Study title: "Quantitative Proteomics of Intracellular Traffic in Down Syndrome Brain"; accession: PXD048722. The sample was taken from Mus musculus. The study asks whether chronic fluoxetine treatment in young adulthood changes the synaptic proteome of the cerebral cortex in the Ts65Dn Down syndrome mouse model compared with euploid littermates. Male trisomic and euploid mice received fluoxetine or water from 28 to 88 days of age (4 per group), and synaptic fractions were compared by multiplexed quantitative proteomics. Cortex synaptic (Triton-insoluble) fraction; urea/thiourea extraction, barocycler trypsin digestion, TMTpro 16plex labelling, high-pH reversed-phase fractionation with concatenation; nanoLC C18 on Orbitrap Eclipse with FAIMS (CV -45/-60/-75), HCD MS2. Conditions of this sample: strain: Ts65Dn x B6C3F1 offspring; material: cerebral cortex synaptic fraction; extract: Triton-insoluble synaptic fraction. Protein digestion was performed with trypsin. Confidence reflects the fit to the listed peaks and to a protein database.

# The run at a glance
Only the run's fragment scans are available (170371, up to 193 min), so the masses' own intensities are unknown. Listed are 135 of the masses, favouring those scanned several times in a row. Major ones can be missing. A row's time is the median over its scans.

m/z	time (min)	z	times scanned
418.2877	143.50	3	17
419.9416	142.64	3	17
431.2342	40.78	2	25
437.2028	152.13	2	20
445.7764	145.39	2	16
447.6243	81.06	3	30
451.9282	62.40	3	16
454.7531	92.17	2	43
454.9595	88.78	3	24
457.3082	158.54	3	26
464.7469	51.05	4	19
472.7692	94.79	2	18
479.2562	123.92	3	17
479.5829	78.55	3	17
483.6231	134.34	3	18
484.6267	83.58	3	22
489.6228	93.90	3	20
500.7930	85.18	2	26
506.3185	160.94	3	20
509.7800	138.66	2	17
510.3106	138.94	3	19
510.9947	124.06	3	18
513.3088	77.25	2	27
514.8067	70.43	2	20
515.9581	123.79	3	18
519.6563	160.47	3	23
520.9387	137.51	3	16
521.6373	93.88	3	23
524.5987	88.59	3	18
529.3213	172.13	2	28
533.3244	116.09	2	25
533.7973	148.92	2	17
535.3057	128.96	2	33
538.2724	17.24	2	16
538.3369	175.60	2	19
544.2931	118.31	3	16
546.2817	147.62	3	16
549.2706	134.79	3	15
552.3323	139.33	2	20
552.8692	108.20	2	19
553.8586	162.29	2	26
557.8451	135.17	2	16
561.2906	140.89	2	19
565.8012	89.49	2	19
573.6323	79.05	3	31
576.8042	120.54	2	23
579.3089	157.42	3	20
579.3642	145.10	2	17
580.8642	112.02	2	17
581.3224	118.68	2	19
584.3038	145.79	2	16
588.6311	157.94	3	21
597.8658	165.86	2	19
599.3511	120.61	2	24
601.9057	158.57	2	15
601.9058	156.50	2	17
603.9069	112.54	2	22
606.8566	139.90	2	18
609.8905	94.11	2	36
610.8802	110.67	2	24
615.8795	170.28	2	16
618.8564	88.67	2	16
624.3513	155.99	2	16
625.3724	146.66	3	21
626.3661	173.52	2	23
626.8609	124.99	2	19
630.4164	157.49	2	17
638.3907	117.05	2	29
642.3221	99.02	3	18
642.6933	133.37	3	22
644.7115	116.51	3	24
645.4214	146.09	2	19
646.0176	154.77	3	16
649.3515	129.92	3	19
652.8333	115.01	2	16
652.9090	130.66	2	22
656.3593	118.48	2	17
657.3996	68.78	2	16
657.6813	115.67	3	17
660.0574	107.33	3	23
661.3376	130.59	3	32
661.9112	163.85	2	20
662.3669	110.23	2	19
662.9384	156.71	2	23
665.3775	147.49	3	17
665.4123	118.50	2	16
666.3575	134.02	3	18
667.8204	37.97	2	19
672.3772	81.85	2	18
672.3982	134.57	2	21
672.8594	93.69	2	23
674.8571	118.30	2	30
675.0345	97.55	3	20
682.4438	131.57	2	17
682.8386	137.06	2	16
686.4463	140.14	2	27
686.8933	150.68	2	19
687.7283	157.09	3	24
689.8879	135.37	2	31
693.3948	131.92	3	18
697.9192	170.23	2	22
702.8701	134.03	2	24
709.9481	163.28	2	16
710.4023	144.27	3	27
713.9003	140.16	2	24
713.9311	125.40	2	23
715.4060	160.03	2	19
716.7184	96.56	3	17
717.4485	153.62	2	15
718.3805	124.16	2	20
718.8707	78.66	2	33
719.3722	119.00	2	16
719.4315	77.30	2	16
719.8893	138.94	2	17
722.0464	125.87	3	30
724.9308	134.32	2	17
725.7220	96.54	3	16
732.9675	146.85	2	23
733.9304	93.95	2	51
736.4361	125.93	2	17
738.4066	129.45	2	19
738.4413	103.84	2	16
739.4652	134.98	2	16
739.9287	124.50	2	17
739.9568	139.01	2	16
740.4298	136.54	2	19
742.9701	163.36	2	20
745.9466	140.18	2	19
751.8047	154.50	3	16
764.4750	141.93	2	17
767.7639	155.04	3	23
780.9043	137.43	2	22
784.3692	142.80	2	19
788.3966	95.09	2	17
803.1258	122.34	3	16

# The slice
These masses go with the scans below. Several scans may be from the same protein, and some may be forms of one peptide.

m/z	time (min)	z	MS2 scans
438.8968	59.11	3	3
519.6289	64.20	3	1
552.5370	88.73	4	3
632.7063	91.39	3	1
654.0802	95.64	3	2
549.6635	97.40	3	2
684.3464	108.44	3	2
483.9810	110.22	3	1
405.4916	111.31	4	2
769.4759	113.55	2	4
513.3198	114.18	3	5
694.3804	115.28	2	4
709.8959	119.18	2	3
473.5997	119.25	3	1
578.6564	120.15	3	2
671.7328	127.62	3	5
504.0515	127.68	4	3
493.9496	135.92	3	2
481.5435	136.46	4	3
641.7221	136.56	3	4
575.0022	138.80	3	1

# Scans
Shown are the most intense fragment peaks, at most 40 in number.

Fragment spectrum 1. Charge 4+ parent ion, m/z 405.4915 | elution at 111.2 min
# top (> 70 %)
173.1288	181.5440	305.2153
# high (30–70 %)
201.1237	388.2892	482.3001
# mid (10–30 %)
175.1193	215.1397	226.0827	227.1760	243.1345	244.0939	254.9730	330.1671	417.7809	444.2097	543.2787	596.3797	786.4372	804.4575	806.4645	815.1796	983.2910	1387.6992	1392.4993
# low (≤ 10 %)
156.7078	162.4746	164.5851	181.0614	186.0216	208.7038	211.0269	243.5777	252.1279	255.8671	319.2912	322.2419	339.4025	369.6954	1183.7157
Annotated peaks: 175.1193 -> y1 +R, 417.7809 -> y4²⁺ +INK(+304.21), 482.3001 -> y5²⁺ +E, 201.1237 -> b2 +SL, 330.1671 -> b3 +E, 444.2097 -> b4 +N, 543.2787 -> b5 +V, 173.1288 -> a2, 305.2153 -> whole tag
Shortlist:
1) SLENVLEINK(+304.21)R (confidence 0.99)
From: Disks large homolog 4 (Dlg4, Q62108)

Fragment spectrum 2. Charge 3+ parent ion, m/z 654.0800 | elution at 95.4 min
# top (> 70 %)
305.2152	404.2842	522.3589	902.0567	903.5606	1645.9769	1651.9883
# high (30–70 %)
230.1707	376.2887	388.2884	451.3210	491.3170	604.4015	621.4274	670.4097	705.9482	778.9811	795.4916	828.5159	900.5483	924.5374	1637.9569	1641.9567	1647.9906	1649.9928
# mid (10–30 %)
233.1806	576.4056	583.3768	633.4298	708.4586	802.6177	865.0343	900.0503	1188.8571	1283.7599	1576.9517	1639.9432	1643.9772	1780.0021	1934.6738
Annotated peaks: 451.3210 -> y1 +K(+304.21), 522.3589 -> y2 +A, 621.4274 -> y3 +V, 708.4586 -> y4 +S, 795.4916 -> y5 +S, 924.5374 -> y6 +E, 778.9811 -> y9²⁺ +SIK(+304.21), 404.2842 -> b1 +(+304.21)-V, 491.3170 -> b2 +S, 604.4015 -> b3 +I, 583.3768 -> b5²⁺ +K(+304.21)E, 670.4097 -> b7²⁺ +SS, 376.2887 -> a1, 576.4056 -> a3, 633.4298 -> int(SIK(+304.21)), 305.2152 -> whole tag
Shortlist:
1) (+304.21)-VSIK(+304.21)ESSVAK(+304.21) (confidence 0.99)
From: MOB-like protein phocein (Mob4, Q6PEB6)

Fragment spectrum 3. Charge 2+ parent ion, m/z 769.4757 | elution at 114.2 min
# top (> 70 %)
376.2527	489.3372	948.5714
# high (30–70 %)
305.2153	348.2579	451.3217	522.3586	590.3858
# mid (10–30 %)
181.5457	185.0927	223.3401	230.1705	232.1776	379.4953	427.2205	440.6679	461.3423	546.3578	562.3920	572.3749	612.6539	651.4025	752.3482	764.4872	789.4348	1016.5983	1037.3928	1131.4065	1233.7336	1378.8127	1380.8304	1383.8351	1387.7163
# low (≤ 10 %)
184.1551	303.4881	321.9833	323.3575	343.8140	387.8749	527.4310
Annotated peaks: 451.3217 -> y1 +K(+304.21), 522.3586 -> y2 +A, 651.4025 -> y3 +E, 764.4872 -> y4 +I, 948.5714 -> y6 +PS, 376.2527 -> b1 +(+304.21)-A, 489.3372 -> b2 +L, 590.3858 -> b3 +T, 1016.5983 -> b7, 572.3749 -> b3-H2O, 348.2579 -> a1, 461.3423 -> a2, 562.3920 -> a3, 185.0927 -> int(PS), 427.2205 -> int(PSIE), 305.2153 -> whole tag
Shortlist:
1) (+304.21)-ALTPSIEAK(+304.21) (confidence 0.99)
From: Ataxin-2 (Atxn2, O70305)

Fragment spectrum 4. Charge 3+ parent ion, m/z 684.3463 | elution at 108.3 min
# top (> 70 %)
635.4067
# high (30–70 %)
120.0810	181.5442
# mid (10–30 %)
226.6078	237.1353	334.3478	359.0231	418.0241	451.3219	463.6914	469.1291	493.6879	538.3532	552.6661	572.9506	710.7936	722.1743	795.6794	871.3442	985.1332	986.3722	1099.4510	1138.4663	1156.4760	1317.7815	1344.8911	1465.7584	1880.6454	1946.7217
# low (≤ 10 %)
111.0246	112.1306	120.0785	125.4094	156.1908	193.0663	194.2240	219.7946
Annotated peaks: 451.3219 -> y1 +K(+304.21), 538.3532 -> y2 +S, 635.4067 -> y3 +P, 237.1353 -> b2 +VH, 871.3442 -> b8, 986.3722 -> b9 +D, 493.6879 -> b9²⁺, 1099.4510 -> b10 +I, 1156.4760 -> b11 +G, 1138.4663 -> b11-H2O, 120.0810 -> immonium F
Shortlist:
1) VHSDSETDDIGFIPSK(+304.21) (confidence 0.99)
From: Disks large homolog 4 (Dlg4, Q62108)

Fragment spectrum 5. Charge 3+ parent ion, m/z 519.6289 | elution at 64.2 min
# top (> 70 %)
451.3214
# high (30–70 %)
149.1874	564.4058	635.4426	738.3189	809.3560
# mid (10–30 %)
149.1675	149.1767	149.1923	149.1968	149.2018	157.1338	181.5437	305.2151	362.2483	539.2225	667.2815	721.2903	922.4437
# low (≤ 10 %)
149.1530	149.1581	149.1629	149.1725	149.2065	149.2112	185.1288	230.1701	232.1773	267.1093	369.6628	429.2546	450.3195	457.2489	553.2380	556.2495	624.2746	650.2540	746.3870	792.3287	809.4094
Annotated peaks: 451.3214 -> y1 +K(+304.21), 564.4058 -> y2 +L, 635.4426 -> y3 +A, 539.2225 -> b5, 667.2815 -> b6 +Q, 738.3189 -> b7 +A, 369.6628 -> b7²⁺, 809.3560 -> b8 +A, 922.4437 -> b9 +I, 650.2540 -> b6-NH3, 721.2903 -> b7-NH3, 792.3287 -> b8-NH3, 157.1338 -> int(AI-CO), 185.1288 -> int(AI), 267.1093 -> int(HE), 305.2151 -> whole tag
Shortlist:
1) NASHEQAAIALK(+304.21) (confidence 0.99)
From: Disks large homolog 4 (Dlg4, Q62108)

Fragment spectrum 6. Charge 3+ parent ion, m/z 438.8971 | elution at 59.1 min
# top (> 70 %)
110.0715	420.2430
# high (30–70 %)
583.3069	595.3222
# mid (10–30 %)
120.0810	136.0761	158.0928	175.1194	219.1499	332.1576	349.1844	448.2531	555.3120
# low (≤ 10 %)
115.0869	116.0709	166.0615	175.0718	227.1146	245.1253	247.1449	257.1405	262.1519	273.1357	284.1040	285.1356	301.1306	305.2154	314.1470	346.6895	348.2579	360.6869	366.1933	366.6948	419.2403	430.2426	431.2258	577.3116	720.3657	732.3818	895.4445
Annotated peaks: 175.1194 -> y1 +R, 262.1519 -> y2 +S, 349.1844 -> y3 +S, 448.2531 -> y4 +V, 595.3222 -> y5 +F, 732.3818 -> y6 +H, 366.6948 -> y6²⁺, 895.4445 -> y7 +Y, 420.2430 -> b1 +(+304.21)-D, 583.3069 -> b2 +Y, 720.3657 -> b3 +H, 360.6869 -> b3²⁺, 158.0928 -> y1-NH3, 245.1253 -> y2-NH3, 332.1576 -> y3-NH3, 430.2426 -> y4-H2O, 431.2258 -> y4-NH3, 577.3116 -> y5-H2O, 555.3120 -> a2, 175.0718 -> int(SS), 219.1499 -> int(FV-CO), 247.1449 -> int(FV), 257.1405 -> int(HF-CO), 273.1357 -> int(YH-CO), 285.1356 -> int(HF), 301.1306 -> int(YH), 110.0715 -> immonium H, 120.0810 -> immonium F, 136.0761 -> immonium Y, 305.2154 -> whole tag
Shortlist:
1) (+304.21)-DYHFVSSR (confidence 0.99)
From: Disks large homolog 4 (Dlg4, Q62108)

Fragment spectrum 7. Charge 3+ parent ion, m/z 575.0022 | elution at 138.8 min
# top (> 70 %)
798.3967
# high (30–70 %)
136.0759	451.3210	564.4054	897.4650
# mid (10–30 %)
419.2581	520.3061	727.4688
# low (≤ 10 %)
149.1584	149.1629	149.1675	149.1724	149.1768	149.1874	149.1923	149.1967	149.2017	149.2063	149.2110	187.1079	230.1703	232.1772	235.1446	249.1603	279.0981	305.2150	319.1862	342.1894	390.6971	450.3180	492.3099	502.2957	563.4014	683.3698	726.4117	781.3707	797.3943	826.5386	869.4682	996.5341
Annotated peaks: 451.3210 -> y1 +K(+304.21), 564.4054 -> y2 +L, 727.4688 -> y3 +Y, 826.5386 -> y4 +V, 419.2581 -> b1 +(+304.21)-N, 520.3061 -> b2 +T, 683.3698 -> b3 +Y, 798.3967 -> b4 +D, 897.4650 -> b5 +V, 996.5341 -> b6 +V, 502.2957 -> b2-H2O, 781.3707 -> b4-NH3, 492.3099 -> a2, 869.4682 -> a5, 279.0981 -> int(YD), 136.0759 -> immonium Y, 305.2150 -> whole tag
Shortlist:
1) (+304.21)-NTYDVVYLK(+304.21) (confidence 0.99)
From: Disks large homolog 4 (Dlg4, Q62108)

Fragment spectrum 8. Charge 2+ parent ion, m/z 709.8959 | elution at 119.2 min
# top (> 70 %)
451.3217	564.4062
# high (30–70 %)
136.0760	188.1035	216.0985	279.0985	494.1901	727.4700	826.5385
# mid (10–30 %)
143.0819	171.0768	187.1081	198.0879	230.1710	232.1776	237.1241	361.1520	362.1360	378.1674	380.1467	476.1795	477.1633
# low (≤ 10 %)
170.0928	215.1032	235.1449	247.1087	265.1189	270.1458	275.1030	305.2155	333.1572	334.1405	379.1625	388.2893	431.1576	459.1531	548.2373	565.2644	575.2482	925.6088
Against scan 7, this peptide measures about 304.21 Da lighter. Shared peaks include scan 7's y1, y2, y3 and y4. Shifted by that mass: that scan's b2 to 216.0985, b3 to 379.1625, b4 to 494.1901.
Annotated peaks: 451.3217 -> y1 +K(+304.21), 564.4062 -> y2 +L, 727.4700 -> y3 +Y, 826.5385 -> y4 +V, 925.6088 -> y5 +V, 216.0985 -> b2 +NT, 379.1625 -> b3 +Y, 494.1901 -> b4 +D, 198.0879 -> b2-H2O, 361.1520 -> b3-H2O, 362.1360 -> b3-NH3, 476.1795 -> b4-H2O, 477.1633 -> b4-NH3, 575.2482 -> b5-H2O, 188.1035 -> a2, 187.1081 -> int(DV-CO), 215.1032 -> int(DV), 237.1241 -> int(TY-CO), 247.1087 -> int(TY-H2O), 265.1189 -> int(TY), 279.0985 -> int(YD), 378.1674 -> int(YDV), 380.1467 -> int(TYD), 136.0760 -> immonium Y, 305.2155 -> whole tag
Shortlist:
1) NTYDVVYLK(+304.21) (confidence 0.99)
From: Disks large homolog 4 (Dlg4, Q62108)

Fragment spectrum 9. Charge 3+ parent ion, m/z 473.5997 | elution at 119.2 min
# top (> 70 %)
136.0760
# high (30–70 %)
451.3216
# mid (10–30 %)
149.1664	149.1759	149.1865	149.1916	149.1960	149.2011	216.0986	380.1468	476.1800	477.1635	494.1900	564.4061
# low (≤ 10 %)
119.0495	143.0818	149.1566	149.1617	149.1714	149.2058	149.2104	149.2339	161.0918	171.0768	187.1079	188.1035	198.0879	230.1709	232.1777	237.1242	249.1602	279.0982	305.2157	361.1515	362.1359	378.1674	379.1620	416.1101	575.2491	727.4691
Same neutral mass as scan 8, at another charge and at about the same time. The peaks in common include scan 8's b2, b3, b4, y1, y2 and y3.
Annotated peaks: 451.3216 -> y1 +K(+304.21), 564.4061 -> y2 +L, 727.4691 -> y3 +Y, 216.0986 -> b2 +NT, 379.1620 -> b3 +Y, 494.1900 -> b4 +D, 198.0879 -> b2-H2O, 361.1515 -> b3-H2O, 362.1359 -> b3-NH3, 476.1800 -> b4-H2O, 477.1635 -> b4-NH3, 575.2491 -> b5-H2O, 188.1035 -> a2, 279.0982 -> int(YD), 378.1674 -> int(YDV), 380.1468 -> int(TYD), 136.0760 -> immonium Y, 305.2157 -> whole tag
Shortlist:
1) NTYDVVYLK(+304.21) (confidence 0.99)
From: Disks large homolog 4 (Dlg4, Q62108)

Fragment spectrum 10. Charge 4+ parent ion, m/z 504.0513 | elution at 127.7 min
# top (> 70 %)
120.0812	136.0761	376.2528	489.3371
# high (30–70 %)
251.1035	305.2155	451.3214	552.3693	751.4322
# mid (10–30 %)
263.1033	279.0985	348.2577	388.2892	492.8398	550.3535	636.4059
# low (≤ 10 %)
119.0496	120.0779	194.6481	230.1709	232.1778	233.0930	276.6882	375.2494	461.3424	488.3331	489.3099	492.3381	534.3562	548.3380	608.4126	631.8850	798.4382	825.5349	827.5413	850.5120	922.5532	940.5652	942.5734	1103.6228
Annotated peaks: 451.3214 -> y1 +K(+304.21), 552.3693 -> y2 +T, 276.6882 -> y2²⁺, 492.8398 -> y3²⁺ +K(+304.21), 550.3535 -> y4²⁺ +D, 631.8850 -> y5²⁺ +Y, 376.2528 -> b1 +(+304.21)-A, 489.3371 -> b2 +L, 636.4059 -> b3 +F, 751.4322 -> b4 +D, 534.3562 -> y2-H2O, 348.2577 -> a1, 461.3424 -> a2, 608.4126 -> a3, 251.1035 -> int(DY-CO), 263.1033 -> int(FD), 279.0985 -> int(DY), 548.3380 -> int(DK(+304.21)), 120.0812 -> immonium F, 136.0761 -> immonium Y, 305.2155 -> whole tag
Shortlist:
1) (+304.21)-ALFDYDK(+304.21)TK(+304.21) (confidence 0.99)
From: Disks large homolog 4 (Dlg4, Q62108) (or a close relative)

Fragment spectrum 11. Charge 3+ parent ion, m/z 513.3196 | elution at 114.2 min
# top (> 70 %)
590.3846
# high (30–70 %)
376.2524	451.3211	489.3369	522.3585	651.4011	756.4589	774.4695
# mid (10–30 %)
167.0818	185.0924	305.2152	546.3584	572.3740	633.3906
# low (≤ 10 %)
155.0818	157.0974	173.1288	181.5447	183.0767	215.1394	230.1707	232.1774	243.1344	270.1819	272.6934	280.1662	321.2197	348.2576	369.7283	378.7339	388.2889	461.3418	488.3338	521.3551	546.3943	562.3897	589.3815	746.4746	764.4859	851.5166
The same neutral mass as scan 3, at another charge and at about the same time. Recurring here: scan 3's b1, b2, b3, y1, y2, y3 and y4.
Annotated peaks: 451.3211 -> y1 +K(+304.21), 522.3585 -> y2 +A, 651.4011 -> y3 +E, 764.4859 -> y4 +I, 851.5166 -> y5 +S, 376.2524 -> b1 +(+304.21)-A, 489.3369 -> b2 +L, 590.3846 -> b3 +T, 774.4695 -> b5 +PS, 633.3906 -> y3-H2O, 746.4746 -> y4-H2O, 572.3740 -> b3-H2O, 756.4589 -> b5-H2O, 348.2576 -> a1, 461.3418 -> a2, 562.3897 -> a3, 157.0974 -> int(PS-CO), 167.0818 -> int(PS-H2O), 185.0924 -> int(PS), 215.1394 -> int(LT), 243.1344 -> int(IE), 305.2152 -> whole tag
Shortlist:
1) (+304.21)-ALTPSIEAK(+304.21) (confidence 0.99)
From: Ataxin-2 (Atxn2, O70305)

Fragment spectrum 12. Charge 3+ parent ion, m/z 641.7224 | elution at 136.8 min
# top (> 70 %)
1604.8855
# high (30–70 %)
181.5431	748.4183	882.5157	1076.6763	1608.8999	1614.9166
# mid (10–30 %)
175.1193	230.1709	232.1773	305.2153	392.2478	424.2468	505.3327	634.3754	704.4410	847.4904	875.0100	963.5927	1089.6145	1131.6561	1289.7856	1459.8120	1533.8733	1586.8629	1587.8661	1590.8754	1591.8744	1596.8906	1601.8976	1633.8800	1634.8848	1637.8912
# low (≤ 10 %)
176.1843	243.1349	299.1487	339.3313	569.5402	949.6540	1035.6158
Against scan 1, the neutral mass is about 304.21 Da heavier. Recurring here: scan 1's y1. Shifted by that mass: scan 1's b2 to 505.3327, b3 to 634.3754, b4 to 748.4183, b5 to 847.4904.
Annotated peaks: 175.1193 -> y1 +R, 963.5927 -> y5, 1076.6763 -> y6 +L, 1289.7856 -> y8 +NV, 392.2478 -> b1 +(+304.21)-S, 505.3327 -> b2 +L, 634.3754 -> b3 +E, 748.4183 -> b4 +N, 847.4904 -> b5 +V, 1089.6145 -> b7 +LE, 704.4410 -> y3-NH3, 305.2153 -> whole tag
Shortlist:
1) (+304.21)-SLENVLEINK(+304.21)R (confidence 0.99)
From: Disks large homolog 4 (Dlg4, Q62108)

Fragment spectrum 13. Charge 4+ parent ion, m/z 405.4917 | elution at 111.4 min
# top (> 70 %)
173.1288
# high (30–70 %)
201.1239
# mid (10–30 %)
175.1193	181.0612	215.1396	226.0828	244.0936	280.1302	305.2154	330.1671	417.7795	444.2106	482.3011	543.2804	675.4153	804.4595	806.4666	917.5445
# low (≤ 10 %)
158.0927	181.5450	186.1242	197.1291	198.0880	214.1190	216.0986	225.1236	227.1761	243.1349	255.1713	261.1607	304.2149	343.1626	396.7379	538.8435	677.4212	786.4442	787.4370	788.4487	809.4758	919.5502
The same precursor as scan 1 and at about the same time. Recurring here: scan 1's b2, b3, b4, b5, y1, y4²⁺ and y5²⁺.
Annotated peaks: 175.1193 -> y1 +R, 304.2149 -> y2²⁺ +K(+304.21), 417.7795 -> y4²⁺ +IN, 482.3011 -> y5²⁺ +E, 538.8435 -> y6²⁺ +L, 201.1239 -> b2 +SL, 330.1671 -> b3 +E, 444.2106 -> b4 +N, 543.2804 -> b5 +V, 158.0927 -> y1-NH3, 173.1288 -> a2, 186.1242 -> int(NV-CO), 214.1190 -> int(NV), 215.1396 -> int(LE-CO), 216.0986 -> int(EN-CO), 225.1236 -> int(LE-H2O), 226.0828 -> int(EN-H2O), 243.1349 -> int(LE), 244.0936 -> int(EN), 343.1626 -> int(ENV), 305.2154 -> whole tag
Shortlist:
1) SLENVLEINK(+304.21)R (confidence 0.99)
From: Disks large homolog 4 (Dlg4, Q62108)

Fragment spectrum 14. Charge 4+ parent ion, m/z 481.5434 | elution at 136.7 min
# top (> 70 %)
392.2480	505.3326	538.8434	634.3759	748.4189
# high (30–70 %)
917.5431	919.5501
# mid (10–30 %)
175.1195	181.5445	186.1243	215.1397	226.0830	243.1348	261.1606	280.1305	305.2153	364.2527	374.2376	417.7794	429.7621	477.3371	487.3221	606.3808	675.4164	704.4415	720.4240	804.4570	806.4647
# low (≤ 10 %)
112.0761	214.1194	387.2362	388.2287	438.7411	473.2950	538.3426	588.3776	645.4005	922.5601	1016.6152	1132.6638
The same neutral mass as scan 12, at another charge and at about the same time. Recurring here: scan 12's b1, b2, b3, b4 and y1.
Annotated peaks: 175.1195 -> y1 +R, 417.7794 -> y4²⁺ +INK(+304.21), 538.8434 -> y6²⁺ +LE, 588.3776 -> y7²⁺ +V, 645.4005 -> y8²⁺ +N, 392.2480 -> b1 +(+304.21)-S, 505.3326 -> b2 +L, 634.3759 -> b3 +E, 748.4189 -> b4 +N, 704.4415 -> y3-NH3, 473.2950 -> y5-H2O²⁺, 487.3221 -> b2-H2O, 364.2527 -> a1, 477.3371 -> a2, 606.3808 -> a3, 720.4240 -> a4, 186.1243 -> int(NV-CO), 214.1194 -> int(NV), 215.1397 -> int(LE-CO), 243.1348 -> int(LE), 305.2153 -> whole tag
Shortlist:
1) (+304.21)-SLENVLEINK(+304.21)R (confidence 0.99)
From: Disks large homolog 4 (Dlg4, Q62108)

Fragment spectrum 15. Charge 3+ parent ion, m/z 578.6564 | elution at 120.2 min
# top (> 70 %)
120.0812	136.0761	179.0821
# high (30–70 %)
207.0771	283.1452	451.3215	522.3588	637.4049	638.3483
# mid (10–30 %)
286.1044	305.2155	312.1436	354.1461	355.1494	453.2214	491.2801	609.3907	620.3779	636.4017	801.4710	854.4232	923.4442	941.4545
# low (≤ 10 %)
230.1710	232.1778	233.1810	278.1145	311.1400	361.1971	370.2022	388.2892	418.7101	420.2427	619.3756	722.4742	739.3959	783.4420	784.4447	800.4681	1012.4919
Annotated peaks: 451.3215 -> y1 +K(+304.21), 522.3588 -> y2 +A, 609.3907 -> y3 +S, 722.4742 -> y4 +L, 420.2427 -> b1 +(+304.21)-D, 491.2801 -> b2 +A, 638.3483 -> b3 +F, 739.3959 -> b4 +T, 854.4232 -> b5 +D, 941.4545 -> b6 +S, 1012.4919 -> b7 +A, 923.4442 -> b6-H2O, 120.0812 -> immonium F, 305.2155 -> whole tag
Shortlist:
1) (+304.21)-DAFTDSALSAK(+304.21) (confidence 0.99)
From: Ataxin-2 (Atxn2, O70305)

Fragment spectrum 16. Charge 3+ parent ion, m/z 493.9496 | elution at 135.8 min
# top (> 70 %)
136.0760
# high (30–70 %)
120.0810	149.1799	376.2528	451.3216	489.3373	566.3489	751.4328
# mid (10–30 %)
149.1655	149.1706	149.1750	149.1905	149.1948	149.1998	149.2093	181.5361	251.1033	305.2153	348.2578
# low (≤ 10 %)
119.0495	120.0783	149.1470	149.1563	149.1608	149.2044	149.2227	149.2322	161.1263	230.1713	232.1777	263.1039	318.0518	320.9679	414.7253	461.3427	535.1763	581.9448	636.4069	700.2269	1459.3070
Against scan 10, this peptide measures about 533.35 Da lighter. Recurring here: scan 10's b1, b2, b3, b4 and y1.
Annotated peaks: 451.3216 -> y1 +K(+304.21), 566.3489 -> y2 +D, 376.2528 -> b1 +(+304.21)-A, 489.3373 -> b2 +L, 636.4069 -> b3 +F, 751.4328 -> b4 +D, 348.2578 -> a1, 461.3427 -> a2, 263.1039 -> int(FD), 120.0810 -> immonium F, 136.0760 -> immonium Y, 305.2153 -> whole tag
Shortlist:
1) (+304.21)-ALFDYDK(+304.21) (confidence 0.99)
From: Disks large homolog 4 (Dlg4, Q62108) (or a close relative)

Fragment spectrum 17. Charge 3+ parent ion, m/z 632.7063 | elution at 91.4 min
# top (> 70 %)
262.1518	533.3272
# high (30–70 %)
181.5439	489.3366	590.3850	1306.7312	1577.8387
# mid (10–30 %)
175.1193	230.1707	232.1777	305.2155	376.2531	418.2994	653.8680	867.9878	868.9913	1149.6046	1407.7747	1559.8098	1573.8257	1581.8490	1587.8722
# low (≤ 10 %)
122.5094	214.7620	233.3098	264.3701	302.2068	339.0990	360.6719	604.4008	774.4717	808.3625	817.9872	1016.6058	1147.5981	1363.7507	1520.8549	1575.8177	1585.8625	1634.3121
Relative to scan 11, this peptide measures about 358.16 Da heavier. The peaks in common include that scan's b1, b2, b3 and b5.
Annotated peaks: 175.1193 -> y1 +R, 262.1518 -> y2 +S, 1306.7312 -> y9, 653.8680 -> y9²⁺, 1407.7747 -> y10 +T, 1520.8549 -> y11 +L, 376.2531 -> b1 +(+304.21)-A, 489.3366 -> b2 +L, 590.3850 -> b3 +T, 774.4717 -> b5 +PS, 1016.6058 -> b7 +IE, 817.9872 -> b10²⁺ +AK(+304.21)D, 305.2155 -> whole tag
Shortlist:
1) (+304.21)-ALTPSIEAK(+304.21)DSR (confidence 0.99)
From: Ataxin-2 (Atxn2, O70305)

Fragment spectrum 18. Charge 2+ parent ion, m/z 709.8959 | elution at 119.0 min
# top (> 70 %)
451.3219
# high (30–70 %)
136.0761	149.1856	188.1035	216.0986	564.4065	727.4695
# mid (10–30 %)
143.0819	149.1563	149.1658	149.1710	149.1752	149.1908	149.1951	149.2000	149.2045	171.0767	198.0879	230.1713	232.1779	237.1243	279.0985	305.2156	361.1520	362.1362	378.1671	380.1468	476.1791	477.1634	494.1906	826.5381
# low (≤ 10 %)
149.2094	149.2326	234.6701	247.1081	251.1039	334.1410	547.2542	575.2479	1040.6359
Same precursor as scan 8 and at about the same time. Shared peaks include scan 8's b2, b4, y1, y2, y3 and y4.
Annotated peaks: 451.3219 -> y1 +K(+304.21), 564.4065 -> y2 +L, 727.4695 -> y3 +Y, 826.5381 -> y4 +V, 1040.6359 -> y6 +DV, 216.0986 -> b2 +NT, 494.1906 -> b4 +YD, 198.0879 -> b2-H2O, 361.1520 -> b3-H2O, 362.1362 -> b3-NH3, 476.1791 -> b4-H2O, 477.1634 -> b4-NH3, 575.2479 -> b5-H2O, 188.1035 -> a2, 251.1039 -> int(YD-CO), 279.0985 -> int(YD), 378.1671 -> int(YDV), 380.1468 -> int(TYD), 136.0761 -> immonium Y, 305.2156 -> whole tag
Shortlist:
1) NTYDVVYLK(+304.21) (confidence 0.99)
From: Disks large homolog 4 (Dlg4, Q62108)

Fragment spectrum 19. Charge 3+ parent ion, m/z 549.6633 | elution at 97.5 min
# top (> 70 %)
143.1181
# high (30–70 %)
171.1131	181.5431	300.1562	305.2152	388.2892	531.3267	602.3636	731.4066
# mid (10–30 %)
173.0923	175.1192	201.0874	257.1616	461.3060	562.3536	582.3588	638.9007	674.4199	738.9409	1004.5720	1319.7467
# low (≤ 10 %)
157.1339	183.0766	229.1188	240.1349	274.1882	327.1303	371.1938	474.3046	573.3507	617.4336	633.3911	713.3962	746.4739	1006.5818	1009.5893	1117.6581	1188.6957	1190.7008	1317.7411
Annotated peaks: 175.1192 -> y1 +R, 274.1882 -> y2 +V, 474.3046 -> y4 +SI, 531.3267 -> y5 +G, 602.3636 -> y6 +A, 731.4066 -> y7 +E, 582.3588 -> y8²⁺ +K(+304.21), 638.9007 -> y9²⁺ +L, 674.4199 -> y10²⁺ +A, 738.9409 -> y11²⁺ +E, 171.1131 -> b2 +AV, 300.1562 -> b3 +E, 371.1938 -> b4 +A, 257.1616 -> y2-NH3, 713.3962 -> y7-H2O, 573.3507 -> y8-H2O²⁺, 143.1181 -> a2, 173.0923 -> int(EA-CO), 183.0766 -> int(EA-H2O), 201.0874 -> int(EA), 229.1188 -> int(VE), 562.3536 -> int(K(+304.21)E), 617.4336 -> int(ALK(+304.21)), 633.3911 -> int(K(+304.21)EA), 746.4739 -> int(EALK(+304.21)), 305.2152 -> whole tag
Shortlist:
1) AVEALK(+304.21)EAGSIVR (confidence 0.99)
From: Disks large homolog 4 (Dlg4, Q62108) (or a close relative)

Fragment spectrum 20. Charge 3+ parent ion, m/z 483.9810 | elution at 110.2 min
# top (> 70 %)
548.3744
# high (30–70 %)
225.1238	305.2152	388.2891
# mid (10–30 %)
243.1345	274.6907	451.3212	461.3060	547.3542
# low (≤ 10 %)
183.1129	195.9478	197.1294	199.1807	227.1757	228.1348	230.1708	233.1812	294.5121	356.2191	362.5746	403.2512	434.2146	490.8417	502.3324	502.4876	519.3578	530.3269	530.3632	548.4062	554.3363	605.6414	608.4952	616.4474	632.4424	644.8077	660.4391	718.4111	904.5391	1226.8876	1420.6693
Annotated peaks: 451.3212 -> y1 +K(+304.21), 548.3744 -> y2 +P, 274.6907 -> y2²⁺, 490.8417 -> y3²⁺ +K(+304.21), 243.1345 -> b2 +(+42.01)-SL, 356.2191 -> b3 +L, 530.3632 -> y2-H2O, 225.1238 -> b2-H2O, 199.1807 -> int(LL-CO), 227.1757 -> int(LL), 228.1348 -> int(LN), 519.3578 -> int(NK(+304.21)-CO), 547.3542 -> int(NK(+304.21)), 660.4391 -> int(LNK(+304.21)), 305.2152 -> whole tag
Shortlist:
1) (+42.01)-SLLNK(+304.21)PK(+304.21) (confidence 0.98)
From: Small nuclear ribonucleoprotein Sm D2 (Snrpd2, P62317)

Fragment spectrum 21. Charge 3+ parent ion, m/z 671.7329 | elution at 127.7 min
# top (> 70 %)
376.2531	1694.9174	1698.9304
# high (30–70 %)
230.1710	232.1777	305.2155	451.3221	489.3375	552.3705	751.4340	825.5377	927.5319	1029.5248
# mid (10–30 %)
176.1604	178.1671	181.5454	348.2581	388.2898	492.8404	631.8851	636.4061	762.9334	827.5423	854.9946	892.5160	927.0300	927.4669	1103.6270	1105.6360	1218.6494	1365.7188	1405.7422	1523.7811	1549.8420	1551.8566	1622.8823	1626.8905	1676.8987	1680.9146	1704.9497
The same neutral mass as scan 10, at another charge and at about the same time. Recurring here: that scan's b1, b2, b3, b4, y1, y2, y3²⁺ and y5²⁺.
Annotated peaks: 451.3221 -> y1 +K(+304.21), 552.3705 -> y2 +T, 492.8404 -> y3²⁺ +K(+304.21), 631.8851 -> y5²⁺ +YD, 762.9334 -> y7²⁺ +FD, 376.2531 -> b1 +(+304.21)-A, 489.3375 -> b2 +L, 636.4061 -> b3 +F, 751.4340 -> b4 +D, 1029.5248 -> b6 +YD, 348.2581 -> a1, 305.2155 -> whole tag
Shortlist:
1) (+304.21)-ALFDYDK(+304.21)TK(+304.21) (confidence 0.99)
From: Disks large homolog 4 (Dlg4, Q62108) (or a close relative)

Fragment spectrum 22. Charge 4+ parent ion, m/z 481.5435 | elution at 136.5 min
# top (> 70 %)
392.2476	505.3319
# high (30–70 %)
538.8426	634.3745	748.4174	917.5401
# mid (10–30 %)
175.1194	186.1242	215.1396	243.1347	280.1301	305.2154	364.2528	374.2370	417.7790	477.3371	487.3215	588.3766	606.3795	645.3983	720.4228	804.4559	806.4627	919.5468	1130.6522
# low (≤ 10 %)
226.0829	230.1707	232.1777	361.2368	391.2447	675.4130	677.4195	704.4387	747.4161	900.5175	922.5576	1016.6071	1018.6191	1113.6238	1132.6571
Same precursor as scan 14 and at about the same time. The peaks in common include that scan's b2, b3, b4, y1, y4²⁺, y6²⁺, y7²⁺ and y8²⁺.
Annotated peaks: 175.1194 -> y1 +R, 361.2368 -> y3²⁺ +NK(+304.21), 417.7790 -> y4²⁺ +I, 538.8426 -> y6²⁺ +LE, 588.3766 -> y7²⁺ +V, 645.3983 -> y8²⁺ +N, 392.2476 -> b1 +(+304.21)-S, 505.3319 -> b2 +L, 634.3745 -> b3 +E, 748.4174 -> b4 +N, 704.4387 -> y3-NH3, 487.3215 -> b2-H2O, 364.2528 -> a1, 477.3371 -> a2, 606.3795 -> a3, 720.4228 -> a4, 215.1396 -> int(LE-CO), 243.1347 -> int(LE), 305.2154 -> whole tag
Shortlist:
1) (+304.21)-SLENVLEINK(+304.21)R (confidence 0.99)
From: Disks large homolog 4 (Dlg4, Q62108)

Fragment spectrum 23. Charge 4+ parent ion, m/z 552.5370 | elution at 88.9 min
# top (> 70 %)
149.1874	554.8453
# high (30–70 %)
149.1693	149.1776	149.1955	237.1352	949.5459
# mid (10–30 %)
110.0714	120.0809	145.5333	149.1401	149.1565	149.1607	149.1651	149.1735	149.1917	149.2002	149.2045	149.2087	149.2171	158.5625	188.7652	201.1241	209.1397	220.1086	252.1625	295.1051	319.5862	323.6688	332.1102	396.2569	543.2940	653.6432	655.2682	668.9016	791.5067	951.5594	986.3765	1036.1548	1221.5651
Relative to scan 4, the neutral mass is about 156.10 Da heavier. The peaks in common include scan 4's b2 and b9. Shifted by that mass: scan 4's y3 to 791.5067 (y4 here).
Annotated peaks: 791.5067 -> y4, 396.2569 -> y4²⁺, 554.8453 -> y7²⁺ +GFI, 668.9016 -> y9²⁺ +DI, 237.1352 -> b2 +VH, 655.2682 -> b6, 986.3765 -> b9 +TDD, 209.1397 -> a2, 332.1102 -> int(DSE), 110.0714 -> immonium H, 120.0809 -> immonium F
Shortlist:
1) VHSDSETDDIGFIPSK(+304.21)R (confidence 0.90)
From: Disks large homolog 4 (Dlg4, Q62108)

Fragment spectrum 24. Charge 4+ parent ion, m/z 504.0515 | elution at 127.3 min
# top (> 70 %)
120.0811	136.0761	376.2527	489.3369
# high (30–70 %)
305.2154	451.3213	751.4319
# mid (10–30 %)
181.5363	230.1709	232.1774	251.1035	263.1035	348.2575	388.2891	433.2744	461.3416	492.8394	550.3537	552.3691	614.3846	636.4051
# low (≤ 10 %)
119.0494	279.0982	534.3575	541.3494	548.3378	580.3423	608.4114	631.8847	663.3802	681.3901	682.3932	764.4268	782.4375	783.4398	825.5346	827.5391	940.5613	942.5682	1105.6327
The same neutral mass as scan 21, in a different charge state and at about the same time. The peaks in common include scan 21's b1, b2, b3, b4, y1, y2, y3²⁺ and y5²⁺.
Annotated peaks: 451.3213 -> y1 +K(+304.21), 552.3691 -> y2 +T, 492.8394 -> y3²⁺ +K(+304.21), 550.3537 -> y4²⁺ +D, 631.8847 -> y5²⁺ +Y, 376.2527 -> b1 +(+304.21)-A, 489.3369 -> b2 +L, 636.4051 -> b3 +F, 751.4319 -> b4 +D, 534.3575 -> y2-H2O, 541.3494 -> y4-H2O²⁺, 348.2575 -> a1, 461.3416 -> a2, 608.4114 -> a3, 251.1035 -> int(DY-CO), 263.1035 -> int(FD), 279.0982 -> int(DY), 548.3378 -> int(DK(+304.21)), 120.0811 -> immonium F, 136.0761 -> immonium Y, 305.2154 -> whole tag
Shortlist:
1) (+304.21)-ALFDYDK(+304.21)TK(+304.21) (confidence 0.99)
From: Disks large homolog 4 (Dlg4, Q62108) (or a close relative)

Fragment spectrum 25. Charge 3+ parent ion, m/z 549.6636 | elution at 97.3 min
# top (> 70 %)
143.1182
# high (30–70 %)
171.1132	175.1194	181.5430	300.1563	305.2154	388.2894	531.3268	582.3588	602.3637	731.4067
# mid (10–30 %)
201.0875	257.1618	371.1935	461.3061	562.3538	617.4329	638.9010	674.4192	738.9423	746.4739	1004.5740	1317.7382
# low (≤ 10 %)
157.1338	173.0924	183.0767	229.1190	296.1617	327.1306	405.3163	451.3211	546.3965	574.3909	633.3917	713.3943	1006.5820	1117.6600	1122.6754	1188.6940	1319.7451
The same precursor as scan 19 and at about the same time. The peaks in common include scan 19's y1, y5, y6, y7, y8²⁺, y9²⁺, y10²⁺ and y11²⁺.
Annotated peaks: 175.1194 -> y1 +R, 531.3268 -> y5, 602.3637 -> y6 +A, 731.4067 -> y7 +E, 582.3588 -> y8²⁺ +K(+304.21), 638.9010 -> y9²⁺ +L, 674.4192 -> y10²⁺ +A, 738.9423 -> y11²⁺ +E, 171.1132 -> b2 +AV, 300.1563 -> b3 +E, 371.1935 -> b4 +A, 257.1618 -> y2-NH3, 713.3943 -> y7-H2O, 143.1182 -> a2, 173.0924 -> int(EA-CO), 183.0767 -> int(EA-H2O), 201.0875 -> int(EA), 229.1190 -> int(VE), 546.3965 -> int(LK(+304.21)), 562.3538 -> int(K(+304.21)E), 617.4329 -> int(ALK(+304.21)), 633.3917 -> int(K(+304.21)EA), 746.4739 -> int(EALK(+304.21)), 305.2154 -> whole tag
Shortlist:
1) AVEALK(+304.21)EAGSIVR (confidence 0.99)
From: Disks large homolog 4 (Dlg4, Q62108) (or a close relative)

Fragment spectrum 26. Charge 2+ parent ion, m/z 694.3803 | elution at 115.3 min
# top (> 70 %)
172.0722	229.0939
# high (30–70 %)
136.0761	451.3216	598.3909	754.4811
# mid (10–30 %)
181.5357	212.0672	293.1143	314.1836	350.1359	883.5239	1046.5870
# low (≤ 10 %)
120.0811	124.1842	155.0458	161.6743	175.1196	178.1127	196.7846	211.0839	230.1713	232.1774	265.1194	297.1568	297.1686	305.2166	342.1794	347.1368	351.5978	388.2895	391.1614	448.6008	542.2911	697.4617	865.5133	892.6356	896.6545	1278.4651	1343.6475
Annotated peaks: 451.3216 -> y1 +K(+304.21), 598.3909 -> y2 +F, 697.4617 -> y3 +V, 754.4811 -> y4 +G, 883.5239 -> y5 +E, 1046.5870 -> y6 +Y, 172.0722 -> b2 +NG, 229.0939 -> b3 +G, 342.1794 -> b4 +I, 865.5133 -> y5-H2O, 155.0458 -> b2-NH3, 211.0839 -> b3-H2O, 212.0672 -> b3-NH3, 314.1836 -> a4, 265.1194 -> int(YE-CO), 293.1143 -> int(YE), 350.1359 -> int(YEG), 120.0811 -> immonium F, 136.0761 -> immonium Y, 305.2166 -> whole tag
Shortlist:
1) NGGIYEGVFK(+304.21) (confidence 0.99)
From: Ataxin-2 (Atxn2, O70305)

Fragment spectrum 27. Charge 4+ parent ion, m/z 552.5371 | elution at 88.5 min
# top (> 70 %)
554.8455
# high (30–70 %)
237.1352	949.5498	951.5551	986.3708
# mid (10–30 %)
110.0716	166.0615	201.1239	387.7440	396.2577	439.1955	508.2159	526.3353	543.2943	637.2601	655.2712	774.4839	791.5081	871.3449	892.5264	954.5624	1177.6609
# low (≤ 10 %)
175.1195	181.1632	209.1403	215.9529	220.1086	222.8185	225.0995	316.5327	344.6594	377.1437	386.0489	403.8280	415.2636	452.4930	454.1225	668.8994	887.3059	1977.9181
The same precursor as scan 23 and at about the same time. Recurring here: that scan's b2, b6, b9, y4, y4²⁺, y7²⁺ and y9²⁺.
Annotated peaks: 175.1195 -> y1 +R, 791.5081 -> y4 +PSK(+304.21), 396.2577 -> y4²⁺, 526.3353 -> y6²⁺ +FI, 554.8455 -> y7²⁺ +G, 668.8994 -> y9²⁺ +DI, 237.1352 -> b2 +VH, 439.1955 -> b4 +SD, 655.2712 -> b6 +SE, 871.3449 -> b8 +TD, 986.3708 -> b9 +D, 774.4839 -> y4-NH3, 387.7440 -> y4-NH3²⁺, 508.2159 -> b5-H2O, 637.2601 -> b6-H2O, 209.1403 -> a2, 225.0995 -> int(HS), 110.0716 -> immonium H
Shortlist:
1) VHSDSETDDIGFIPSK(+304.21)R (confidence 0.99)
From: Disks large homolog 4 (Dlg4, Q62108)

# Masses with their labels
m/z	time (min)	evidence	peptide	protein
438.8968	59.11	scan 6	(+304.21)-DYHFVSSR	Dlg4
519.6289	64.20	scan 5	NASHEQAAIALK(+304.21)	Dlg4
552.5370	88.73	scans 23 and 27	VHSDSETDDIGFIPSK(+304.21)R	Dlg4
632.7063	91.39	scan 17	(+304.21)-ALTPSIEAK(+304.21)DSR	Atxn2
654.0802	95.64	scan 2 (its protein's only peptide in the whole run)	(+304.21)-VSIK(+304.21)ESSVAK(+304.21)	Mob4 (rests on one peptide)
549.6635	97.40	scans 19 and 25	AVEALK(+304.21)EAGSIVR	Dlg4 (or a close relative)
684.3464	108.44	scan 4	VHSDSETDDIGFIPSK(+304.21)	Dlg4
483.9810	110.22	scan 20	(+42.01)-SLLNK(+304.21)PK(+304.21)	Snrpd2
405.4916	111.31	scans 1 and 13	SLENVLEINK(+304.21)R	Dlg4
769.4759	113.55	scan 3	(+304.21)-ALTPSIEAK(+304.21)	Atxn2
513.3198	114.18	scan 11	(+304.21)-ALTPSIEAK(+304.21)	Atxn2
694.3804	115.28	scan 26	NGGIYEGVFK(+304.21)	Atxn2
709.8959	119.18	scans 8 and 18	NTYDVVYLK(+304.21)	Dlg4
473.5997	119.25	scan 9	NTYDVVYLK(+304.21)	Dlg4
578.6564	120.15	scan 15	(+304.21)-DAFTDSALSAK(+304.21)	Atxn2
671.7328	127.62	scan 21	(+304.21)-ALFDYDK(+304.21)TK(+304.21)	Dlg4 (or a close relative)
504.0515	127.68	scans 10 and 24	(+304.21)-ALFDYDK(+304.21)TK(+304.21)	Dlg4 (or a close relative)
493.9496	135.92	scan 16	(+304.21)-ALFDYDK(+304.21)	Dlg4 (or a close relative)
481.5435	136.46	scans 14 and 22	(+304.21)-SLENVLEINK(+304.21)R	Dlg4
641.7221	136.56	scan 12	(+304.21)-SLENVLEINK(+304.21)R	Dlg4
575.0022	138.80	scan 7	(+304.21)-NTYDVVYLK(+304.21)	Dlg4

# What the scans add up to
- Scans 1, 4, 5, 6, 7, 8, 9, 10, 12, 13, 14, 16, 18, 19, 21, 22, 23, 24, 25 and 27: 9 peptides of Disks large homolog 4 (Dlg4, Q62108). These scans cover residues 133-145, 234-242, 369-380, 435-443, 476-492, 579-586 and 654-664 of its 724 residues. 3 of the peptides could also come from a close relative.
- Scans 3, 11, 15, 17 and 26: 4 peptides of Ataxin-2 (Atxn2, O70305). These scans cover residues 256-265, 321-331 and 708-719 of its 1285 residues.